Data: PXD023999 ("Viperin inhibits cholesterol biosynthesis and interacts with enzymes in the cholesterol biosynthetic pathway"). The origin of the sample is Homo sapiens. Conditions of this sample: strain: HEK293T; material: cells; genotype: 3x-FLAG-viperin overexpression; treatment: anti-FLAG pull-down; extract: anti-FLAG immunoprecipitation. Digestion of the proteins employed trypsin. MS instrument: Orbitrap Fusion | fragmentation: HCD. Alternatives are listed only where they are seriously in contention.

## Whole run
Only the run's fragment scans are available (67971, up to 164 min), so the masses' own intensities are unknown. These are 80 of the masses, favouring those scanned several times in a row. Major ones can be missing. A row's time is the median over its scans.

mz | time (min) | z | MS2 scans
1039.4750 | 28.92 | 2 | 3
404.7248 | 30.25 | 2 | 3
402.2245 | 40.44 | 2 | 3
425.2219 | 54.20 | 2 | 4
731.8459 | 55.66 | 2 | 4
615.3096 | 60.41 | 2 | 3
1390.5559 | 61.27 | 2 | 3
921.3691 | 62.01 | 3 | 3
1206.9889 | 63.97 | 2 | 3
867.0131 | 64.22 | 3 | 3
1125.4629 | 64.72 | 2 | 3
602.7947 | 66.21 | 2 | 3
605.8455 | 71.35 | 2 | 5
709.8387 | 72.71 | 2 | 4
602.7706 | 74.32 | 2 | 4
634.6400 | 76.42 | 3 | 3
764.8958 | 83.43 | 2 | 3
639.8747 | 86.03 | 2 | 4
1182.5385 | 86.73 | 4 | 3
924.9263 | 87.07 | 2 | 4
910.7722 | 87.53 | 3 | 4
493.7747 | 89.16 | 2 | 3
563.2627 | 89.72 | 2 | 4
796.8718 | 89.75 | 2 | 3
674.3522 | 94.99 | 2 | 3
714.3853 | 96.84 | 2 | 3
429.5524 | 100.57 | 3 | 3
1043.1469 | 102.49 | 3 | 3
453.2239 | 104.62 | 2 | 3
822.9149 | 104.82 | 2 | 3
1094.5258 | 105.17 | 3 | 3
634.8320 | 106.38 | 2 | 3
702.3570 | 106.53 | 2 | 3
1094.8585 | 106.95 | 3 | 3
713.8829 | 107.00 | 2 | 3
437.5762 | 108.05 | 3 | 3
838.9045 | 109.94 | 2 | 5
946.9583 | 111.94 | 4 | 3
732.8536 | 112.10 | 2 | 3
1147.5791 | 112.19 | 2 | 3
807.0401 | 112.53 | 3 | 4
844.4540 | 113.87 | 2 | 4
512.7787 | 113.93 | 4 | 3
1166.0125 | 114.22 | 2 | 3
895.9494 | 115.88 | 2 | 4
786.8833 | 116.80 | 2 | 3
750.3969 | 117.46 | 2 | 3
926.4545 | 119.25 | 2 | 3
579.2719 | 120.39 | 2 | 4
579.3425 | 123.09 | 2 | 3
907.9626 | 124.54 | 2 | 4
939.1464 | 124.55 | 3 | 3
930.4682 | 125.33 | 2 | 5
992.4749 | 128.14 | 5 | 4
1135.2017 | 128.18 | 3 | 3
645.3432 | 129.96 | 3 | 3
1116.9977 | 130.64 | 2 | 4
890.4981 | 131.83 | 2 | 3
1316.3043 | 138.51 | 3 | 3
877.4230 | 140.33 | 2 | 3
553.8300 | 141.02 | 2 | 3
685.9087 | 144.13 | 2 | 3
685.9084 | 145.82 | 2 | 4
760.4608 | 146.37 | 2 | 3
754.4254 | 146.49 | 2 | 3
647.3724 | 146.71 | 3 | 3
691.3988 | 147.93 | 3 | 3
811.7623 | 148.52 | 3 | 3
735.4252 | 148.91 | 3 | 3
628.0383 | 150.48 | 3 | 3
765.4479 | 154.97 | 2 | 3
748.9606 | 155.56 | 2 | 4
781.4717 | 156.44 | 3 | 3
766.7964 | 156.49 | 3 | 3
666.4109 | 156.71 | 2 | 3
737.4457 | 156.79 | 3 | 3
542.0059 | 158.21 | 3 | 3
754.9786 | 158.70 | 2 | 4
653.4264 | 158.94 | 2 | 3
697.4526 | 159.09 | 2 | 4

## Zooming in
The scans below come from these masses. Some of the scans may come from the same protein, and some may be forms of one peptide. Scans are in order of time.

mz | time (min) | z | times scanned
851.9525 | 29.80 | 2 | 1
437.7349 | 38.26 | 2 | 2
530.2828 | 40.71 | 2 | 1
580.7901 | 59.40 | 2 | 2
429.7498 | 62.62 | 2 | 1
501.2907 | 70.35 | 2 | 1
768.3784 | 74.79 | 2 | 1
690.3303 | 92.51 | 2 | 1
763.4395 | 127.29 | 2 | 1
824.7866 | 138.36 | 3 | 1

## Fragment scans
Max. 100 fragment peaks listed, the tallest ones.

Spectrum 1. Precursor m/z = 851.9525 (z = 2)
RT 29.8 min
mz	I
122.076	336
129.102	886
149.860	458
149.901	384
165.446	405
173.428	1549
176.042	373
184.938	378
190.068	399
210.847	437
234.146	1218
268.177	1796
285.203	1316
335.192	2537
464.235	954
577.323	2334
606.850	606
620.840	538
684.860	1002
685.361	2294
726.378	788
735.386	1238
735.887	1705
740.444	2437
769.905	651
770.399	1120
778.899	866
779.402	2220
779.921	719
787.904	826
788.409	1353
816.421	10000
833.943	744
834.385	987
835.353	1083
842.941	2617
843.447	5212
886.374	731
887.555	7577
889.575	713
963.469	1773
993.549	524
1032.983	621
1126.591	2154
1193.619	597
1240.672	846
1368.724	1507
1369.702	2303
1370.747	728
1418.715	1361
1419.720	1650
Peaks accounted for: {"y2": 234.146, "y3": 335.192, "y4": 464.235, "y5": 577.323, "y9": 963.469, "y13": 1418.715, "y14++": 787.904, "b2": 285.203, "b6": 740.444, "b10": 1126.591, "b12": 1368.724, "b12++": 684.860, "b13++": 735.386, "b14++": 778.899, "y1-H2O": 129.102, "y14-NH3++": 779.402, "b2-NH3": 268.177, "b9-H2O": 993.549, "b13-H2O++": 726.378, "b14-H2O++": 769.905, "b14-NH3++": 770.399, "p-H2O++": 842.941, "p-NH3++": 843.447, "b13++ iso1": 735.887, "y14++ iso1": 788.409, "y13 iso1": 1419.720}
Peptide: KRPETKPSSDLETSK [very strong, 99%]
From: Protein FAM114A2 (FAM114A2, Q9NRY5)

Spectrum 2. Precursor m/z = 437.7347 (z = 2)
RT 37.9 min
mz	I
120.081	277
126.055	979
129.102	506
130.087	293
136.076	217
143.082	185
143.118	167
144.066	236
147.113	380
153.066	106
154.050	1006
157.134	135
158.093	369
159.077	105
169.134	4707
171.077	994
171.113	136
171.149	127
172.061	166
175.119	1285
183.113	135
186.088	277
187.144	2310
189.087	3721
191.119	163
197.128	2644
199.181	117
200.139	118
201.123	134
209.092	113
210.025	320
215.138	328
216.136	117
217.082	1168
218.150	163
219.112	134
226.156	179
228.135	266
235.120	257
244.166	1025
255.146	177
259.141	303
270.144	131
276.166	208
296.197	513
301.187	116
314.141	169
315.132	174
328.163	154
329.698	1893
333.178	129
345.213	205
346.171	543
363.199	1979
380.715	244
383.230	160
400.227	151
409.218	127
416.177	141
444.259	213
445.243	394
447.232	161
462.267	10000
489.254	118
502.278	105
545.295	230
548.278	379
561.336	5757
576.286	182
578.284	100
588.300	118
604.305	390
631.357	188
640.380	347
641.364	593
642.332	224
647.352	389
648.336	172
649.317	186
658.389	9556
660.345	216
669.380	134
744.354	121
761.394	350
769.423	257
Peaks accounted for: {"y1": 175.119, "y2": 276.166, "y3": 363.199, "y4": 462.267, "y5": 561.336, "y6": 658.389, "y6++": 329.698, "b2": 217.082, "y1-NH3": 158.093, "y2-NH3": 259.141, "y3-NH3": 346.171, "y4-H2O": 444.259, "y4-NH3": 445.243, "y6-H2O": 640.380, "y6-NH3": 641.364, "y7-H2O": 769.423, "a2": 189.087, "int(PV-CO)": 169.134, "int(PV)": 197.128, "int(PVV)": 296.197, "int(PVVS)": 383.230}
Peptide: SEPVVSTR [very strong, 99%]
From: Protein FAM114A2 (FAM114A2, Q9NRY5)

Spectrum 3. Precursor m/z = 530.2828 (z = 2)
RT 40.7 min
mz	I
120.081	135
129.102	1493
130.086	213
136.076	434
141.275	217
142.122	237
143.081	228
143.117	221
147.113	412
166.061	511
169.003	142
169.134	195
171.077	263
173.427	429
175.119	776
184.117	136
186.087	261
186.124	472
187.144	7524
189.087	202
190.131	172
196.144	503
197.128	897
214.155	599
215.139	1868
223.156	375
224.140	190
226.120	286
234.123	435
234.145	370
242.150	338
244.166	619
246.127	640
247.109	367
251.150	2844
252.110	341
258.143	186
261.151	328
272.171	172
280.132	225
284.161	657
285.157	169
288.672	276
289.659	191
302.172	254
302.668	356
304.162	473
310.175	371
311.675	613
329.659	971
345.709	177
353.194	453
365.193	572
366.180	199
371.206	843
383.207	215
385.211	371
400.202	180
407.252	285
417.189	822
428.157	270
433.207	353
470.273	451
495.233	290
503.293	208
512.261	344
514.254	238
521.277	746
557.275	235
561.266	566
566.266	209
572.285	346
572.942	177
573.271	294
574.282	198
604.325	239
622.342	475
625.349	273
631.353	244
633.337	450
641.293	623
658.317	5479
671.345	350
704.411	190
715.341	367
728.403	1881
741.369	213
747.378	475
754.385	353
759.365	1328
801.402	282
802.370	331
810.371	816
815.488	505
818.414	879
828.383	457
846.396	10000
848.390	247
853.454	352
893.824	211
Peaks accounted for: {"y1": 147.113, "y2": 234.145, "y3": 371.206, "y4": 470.273, "y5": 633.337, "y6": 747.378, "y7": 818.414, "b2": 242.150, "y1-H2O": 129.102, "y1-NH3": 130.086, "y3-H2O": 353.194, "b2-H2O": 224.140, "b5-H2O": 572.285, "b5-NH3": 573.271, "b6-H2O": 671.345, "a2": 214.155, "p-H2O++": 521.277, "immonium Y": 136.076}
Peptide: QLANYVHSK [strong, 90%]
From: Alpha-galactosidase A (GLA, P06280)

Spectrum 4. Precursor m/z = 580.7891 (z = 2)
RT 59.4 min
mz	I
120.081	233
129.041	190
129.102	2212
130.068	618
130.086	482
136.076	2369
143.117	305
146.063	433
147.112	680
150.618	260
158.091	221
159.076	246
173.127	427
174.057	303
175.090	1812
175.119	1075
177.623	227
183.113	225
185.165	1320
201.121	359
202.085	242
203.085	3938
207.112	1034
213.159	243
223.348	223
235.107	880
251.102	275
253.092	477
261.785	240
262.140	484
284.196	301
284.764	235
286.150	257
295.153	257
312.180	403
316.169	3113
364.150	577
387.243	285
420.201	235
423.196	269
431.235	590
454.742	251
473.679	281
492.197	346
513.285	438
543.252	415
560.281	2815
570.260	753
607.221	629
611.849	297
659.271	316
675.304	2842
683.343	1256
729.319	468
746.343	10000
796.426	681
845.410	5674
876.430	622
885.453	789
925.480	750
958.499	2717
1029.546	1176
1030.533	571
Peaks accounted for: {"y1": 175.119, "y3": 431.235, "y4": 560.281, "y5": 675.304, "y6": 746.343, "y7": 845.410, "y8": 958.499, "b2": 203.085, "b3": 316.169, "y1-NH3": 158.091, "y2-NH3": 286.150, "y4-NH3": 543.252, "y6-NH3": 729.319, "a2": 175.090, "int(LV-CO)": 185.165, "int(LV)": 213.159, "int(ALV)": 284.196}
Peptide: MALVADEQQR [very strong, 99%]
From: AT-rich interactive domain-containing protein 3A (ARID3A, Q99856)

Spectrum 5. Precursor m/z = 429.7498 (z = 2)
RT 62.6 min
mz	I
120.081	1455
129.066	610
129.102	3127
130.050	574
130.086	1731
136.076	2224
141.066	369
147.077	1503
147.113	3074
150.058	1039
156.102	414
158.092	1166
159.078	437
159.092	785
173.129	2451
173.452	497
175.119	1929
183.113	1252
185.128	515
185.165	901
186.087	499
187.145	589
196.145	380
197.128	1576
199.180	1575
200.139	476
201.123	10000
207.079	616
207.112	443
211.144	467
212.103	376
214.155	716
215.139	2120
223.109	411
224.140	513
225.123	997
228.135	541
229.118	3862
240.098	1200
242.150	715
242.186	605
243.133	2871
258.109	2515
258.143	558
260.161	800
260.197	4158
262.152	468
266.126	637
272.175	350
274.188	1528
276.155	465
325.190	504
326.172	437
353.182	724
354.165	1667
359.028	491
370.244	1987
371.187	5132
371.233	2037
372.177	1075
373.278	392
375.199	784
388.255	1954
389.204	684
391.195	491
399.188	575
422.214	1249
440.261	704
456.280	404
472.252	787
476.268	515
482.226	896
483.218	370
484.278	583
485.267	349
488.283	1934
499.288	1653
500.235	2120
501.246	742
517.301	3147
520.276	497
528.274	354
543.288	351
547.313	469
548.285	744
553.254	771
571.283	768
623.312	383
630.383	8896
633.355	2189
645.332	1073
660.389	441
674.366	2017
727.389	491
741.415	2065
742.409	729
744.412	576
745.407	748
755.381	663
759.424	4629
Peaks accounted for: {"y1": 147.113, "y2": 260.197, "y3": 388.255, "y4": 517.301, "y5": 630.383, "y6": 759.424, "b2": 229.118, "y1-H2O": 129.102, "y1-NH3": 130.086, "y2-H2O": 242.186, "y3-H2O": 370.244, "y3-NH3": 371.233, "y4-H2O": 499.288, "y6-H2O": 741.415, "a2": 201.123, "int(ELE-H2O)": 354.165, "int(ELE)": 372.177, "int(LEQL)": 484.278, "int(ELEQ)": 500.235}
Peptide: VELEQLK [very strong, 99%]
From: Protein FAM114A2 (FAM114A2, Q9NRY5)

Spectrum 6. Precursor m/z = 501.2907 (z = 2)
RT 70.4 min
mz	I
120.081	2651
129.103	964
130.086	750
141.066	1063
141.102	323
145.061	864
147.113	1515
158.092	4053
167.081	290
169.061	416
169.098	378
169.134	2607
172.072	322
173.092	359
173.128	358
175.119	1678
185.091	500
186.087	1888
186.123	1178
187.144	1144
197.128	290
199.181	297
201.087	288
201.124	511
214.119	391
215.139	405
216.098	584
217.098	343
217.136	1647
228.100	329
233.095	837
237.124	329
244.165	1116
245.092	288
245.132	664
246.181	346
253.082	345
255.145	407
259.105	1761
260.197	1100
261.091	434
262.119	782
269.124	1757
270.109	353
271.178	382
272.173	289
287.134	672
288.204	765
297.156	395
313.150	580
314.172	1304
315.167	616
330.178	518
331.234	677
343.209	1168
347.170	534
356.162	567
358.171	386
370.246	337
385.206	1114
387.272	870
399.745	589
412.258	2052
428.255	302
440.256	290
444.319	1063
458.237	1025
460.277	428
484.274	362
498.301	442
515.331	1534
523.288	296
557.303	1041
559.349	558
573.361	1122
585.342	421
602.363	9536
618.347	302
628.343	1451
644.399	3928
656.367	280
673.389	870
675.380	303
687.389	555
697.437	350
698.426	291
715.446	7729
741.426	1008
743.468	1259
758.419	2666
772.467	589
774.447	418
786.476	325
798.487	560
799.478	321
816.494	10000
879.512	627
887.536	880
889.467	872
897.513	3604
Peaks accounted for: {"y1": 175.119, "y2": 288.204, "y3": 387.272, "y4": 515.331, "y5": 602.363, "y6": 715.446, "y7": 816.494, "y8": 887.536, "b2": 186.087, "b3": 287.134, "y2-NH3": 271.178, "y3-NH3": 370.246, "y4-NH3": 498.301, "y5-NH3": 585.342, "y6-H2O": 697.437, "y6-NH3": 698.426, "y7-H2O": 798.487, "y7-H2O++": 399.745, "b2-NH3": 169.061, "b3-H2O": 269.124, "b3-NH3": 270.109, "a2": 158.092, "int(AT)": 173.092, "int(LS-CO)": 173.128, "int(TL-CO)": 187.144, "int(TL-H2O)": 197.128, "int(LS)": 201.124, "int(TL)": 215.139, "int(SQ)": 216.098, "int(SQV-H2O)": 297.156, "int(SQV)": 315.167}
Peptide: NATLSQVLR [very strong, 99%]
From: Protein FAM114A2 (FAM114A2, Q9NRY5)
Looks chimeric with: SGNVAELALK [z=2] - b2 145.061, y1 147.113, b3 259.105, y2 260.197, y3 331.234, b4 358.171, y4 444.319, y5 573.361, y6 644.399, y7 743.468

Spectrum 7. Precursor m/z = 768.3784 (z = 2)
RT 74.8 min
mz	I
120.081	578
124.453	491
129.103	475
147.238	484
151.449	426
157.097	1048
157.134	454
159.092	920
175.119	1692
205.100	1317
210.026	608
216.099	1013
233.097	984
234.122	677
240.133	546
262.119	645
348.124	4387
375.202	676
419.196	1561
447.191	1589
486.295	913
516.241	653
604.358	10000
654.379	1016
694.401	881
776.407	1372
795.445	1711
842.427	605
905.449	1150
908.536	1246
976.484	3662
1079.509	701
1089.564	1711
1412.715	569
Peaks accounted for: {"y1": 175.119, "y5": 604.358, "y7": 776.407, "y8": 905.449, "y9": 976.484, "y10": 1089.564, "b2": 233.097, "b3": 348.124, "b4": 447.191, "a2": 205.100, "a4": 419.196, "immonium F": 120.081}
Peptide: TMDVIAEGDPGFKR [very strong, 99%]
From: Protein FAM114A2 (FAM114A2, Q9NRY5)

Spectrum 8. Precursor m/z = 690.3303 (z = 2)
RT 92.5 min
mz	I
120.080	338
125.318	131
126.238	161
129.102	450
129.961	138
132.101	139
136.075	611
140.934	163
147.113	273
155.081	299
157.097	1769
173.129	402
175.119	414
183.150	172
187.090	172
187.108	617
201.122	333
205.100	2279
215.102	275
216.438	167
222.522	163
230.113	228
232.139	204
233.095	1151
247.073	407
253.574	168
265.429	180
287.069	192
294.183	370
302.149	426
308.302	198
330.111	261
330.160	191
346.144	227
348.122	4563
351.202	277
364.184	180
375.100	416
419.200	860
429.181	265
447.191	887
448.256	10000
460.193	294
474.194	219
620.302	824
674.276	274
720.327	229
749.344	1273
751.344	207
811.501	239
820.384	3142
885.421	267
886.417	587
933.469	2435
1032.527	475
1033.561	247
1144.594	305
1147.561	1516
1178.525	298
Relative to scan 7, the neutral mass is about 156.10 Da lighter. The peaks in common include that scan's b2, b3 and b4. Moved by the same mass: scan 7's y5 to 448.256 (y4 here), y7 to 620.302 (y6 here), y8 to 749.344 (y7 here), y9 to 820.384 (y8 here), y10 to 933.469 (y9 here).
Peaks accounted for: {"y1": 147.113, "y2": 294.183, "y3": 351.202, "y4": 448.256, "y6": 620.302, "y7": 749.344, "y8": 820.384, "y9": 933.469, "y10": 1032.527, "y11": 1147.561, "b2": 233.095, "b3": 348.122, "b4": 447.191, "y1-H2O": 129.102, "b3-H2O": 330.111, "b4-H2O": 429.181, "a2": 205.100, "int(PG)": 155.081, "int(DV-CO)": 187.108, "int(DV)": 215.102, "int(MD)": 247.073, "int(PGF)": 302.149, "int(MDV)": 346.144, "immonium F": 120.080}
Peptide: TMDVIAEGDPGFK [very strong, 99%]
From: Protein FAM114A2 (FAM114A2, Q9NRY5)

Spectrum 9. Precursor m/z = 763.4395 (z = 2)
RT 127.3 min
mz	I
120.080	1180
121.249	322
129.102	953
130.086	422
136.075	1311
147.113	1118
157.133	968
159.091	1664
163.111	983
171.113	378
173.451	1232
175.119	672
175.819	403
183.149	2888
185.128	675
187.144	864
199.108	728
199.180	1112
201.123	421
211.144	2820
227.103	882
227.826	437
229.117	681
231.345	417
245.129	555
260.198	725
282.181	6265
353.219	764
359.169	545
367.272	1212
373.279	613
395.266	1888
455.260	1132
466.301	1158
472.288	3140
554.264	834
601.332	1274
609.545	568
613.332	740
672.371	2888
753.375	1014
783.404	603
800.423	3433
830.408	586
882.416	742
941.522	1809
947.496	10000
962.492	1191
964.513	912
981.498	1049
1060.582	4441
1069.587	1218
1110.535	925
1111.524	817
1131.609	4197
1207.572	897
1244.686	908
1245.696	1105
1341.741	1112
Peaks accounted for: {"y1": 175.119, "y4": 472.288, "y5": 601.332, "y6": 672.371, "y7": 800.423, "y8": 947.496, "y9": 1060.582, "y10": 1131.609, "y11": 1244.686, "y12": 1341.741, "b2": 185.128, "b3": 282.181, "b4": 395.266, "b5": 466.301, "y4-NH3": 455.260, "y7-NH3": 783.404, "a2": 157.133, "a4": 367.272, "int(PT-CO)": 171.113, "int(IP-CO)": 183.149, "int(PT)": 199.108, "int(TV)": 201.123, "int(IP)": 211.144, "int(EP)": 227.103, "immonium F": 120.080, "y11 iso1": 1245.696}
Peptide: AIPLAIFQAEPTVR [very strong, 99%]
From: DNA polymerase epsilon catalytic subunit A (POLE, Q07864)

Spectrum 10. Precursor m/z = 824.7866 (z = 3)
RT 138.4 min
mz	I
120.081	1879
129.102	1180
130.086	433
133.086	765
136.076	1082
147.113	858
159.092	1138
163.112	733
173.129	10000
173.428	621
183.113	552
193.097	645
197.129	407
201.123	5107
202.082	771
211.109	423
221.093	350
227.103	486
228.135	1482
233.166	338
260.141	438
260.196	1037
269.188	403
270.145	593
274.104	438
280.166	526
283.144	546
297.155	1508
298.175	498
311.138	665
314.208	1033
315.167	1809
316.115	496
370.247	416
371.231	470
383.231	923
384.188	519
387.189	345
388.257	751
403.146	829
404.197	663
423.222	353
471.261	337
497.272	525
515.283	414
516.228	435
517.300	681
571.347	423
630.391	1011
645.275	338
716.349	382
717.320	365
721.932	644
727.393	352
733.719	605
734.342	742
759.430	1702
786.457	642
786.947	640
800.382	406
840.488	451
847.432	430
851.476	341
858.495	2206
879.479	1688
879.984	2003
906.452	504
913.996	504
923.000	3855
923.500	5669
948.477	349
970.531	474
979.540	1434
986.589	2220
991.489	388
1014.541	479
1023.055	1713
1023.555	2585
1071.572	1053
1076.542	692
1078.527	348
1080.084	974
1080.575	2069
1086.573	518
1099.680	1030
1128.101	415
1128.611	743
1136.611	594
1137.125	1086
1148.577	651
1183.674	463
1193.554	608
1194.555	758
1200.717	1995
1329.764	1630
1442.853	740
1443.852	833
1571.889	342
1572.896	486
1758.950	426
Relative to scan 5, this peptide measures about 1613.85 Da heavier. Shared peaks include that scan's y1, y2, y3, y4, y5 and y6.
Peaks accounted for: {"y1": 147.113, "y2": 260.196, "y3": 388.257, "y4": 517.300, "y5": 630.391, "y6": 759.430, "y7": 858.495, "y8": 986.589, "y9": 1099.680, "y10": 1200.717, "y11": 1329.764, "y12": 1442.853, "y12++": 721.932, "y13": 1571.889, "y13++": 786.457, "y15++": 879.479, "y16++": 923.000, "y17++": 979.540, "y18++": 1023.055, "y19++": 1080.084, "y20++": 1136.611, "b2": 201.123, "b3": 314.208, "b5": 515.283, "y1-H2O": 129.102, "y1-NH3": 130.086, "y3-H2O": 370.247, "y3-NH3": 371.231, "y7-H2O": 840.488, "y16-H2O++": 913.996, "y17-H2O++": 970.531, "y18-NH3++": 1014.541, "y19-NH3++": 1071.572, "y20-NH3++": 1128.101, "b2-H2O": 183.113, "b5-H2O": 497.272, "a2": 173.129, "int(NS)": 202.082, "int(LN)": 228.135, "int(SGE)": 274.104, "int(LNS-H2O)": 297.155, "int(LNS)": 315.167, "int(GEE)": 316.115, "int(LSGE)": 387.189, "int(SGEE)": 403.146, "y15++ iso1": 879.984, "y16++ iso1": 923.500, "y18++ iso1": 1023.555, "y20-NH3++ iso1": 1128.611, "y12 iso1": 1443.852, "y13 iso1": 1572.896}
Peptide: SILNSLSGEELETLKVELEQLK [very strong, 99%]
From: Protein FAM114A2 (FAM114A2, Q9NRY5)

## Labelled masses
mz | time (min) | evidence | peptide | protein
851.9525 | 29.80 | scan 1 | KRPETKPSSDLETSK | FAM114A2
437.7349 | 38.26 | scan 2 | SEPVVSTR | FAM114A2
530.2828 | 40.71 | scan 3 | QLANYVHSK | GLA
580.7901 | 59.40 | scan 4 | MALVADEQQR | ARID3A
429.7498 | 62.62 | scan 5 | VELEQLK | FAM114A2
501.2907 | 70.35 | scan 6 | NATLSQVLR | FAM114A2
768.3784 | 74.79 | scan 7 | TMDVIAEGDPGFKR | FAM114A2
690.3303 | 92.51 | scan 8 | TMDVIAEGDPGFK | FAM114A2
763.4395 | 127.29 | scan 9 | AIPLAIFQAEPTVR | POLE
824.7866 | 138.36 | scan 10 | SILNSLSGEELETLKVELEQLK | FAM114A2

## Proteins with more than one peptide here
- Scans 1, 2, 5, 6, 7, 8 and 10: 7 peptides of Protein FAM114A2 (FAM114A2, Q9NRY5). These scans cover residues 43-65, 184-197, 205-213 and 266-287 of its 505 residues.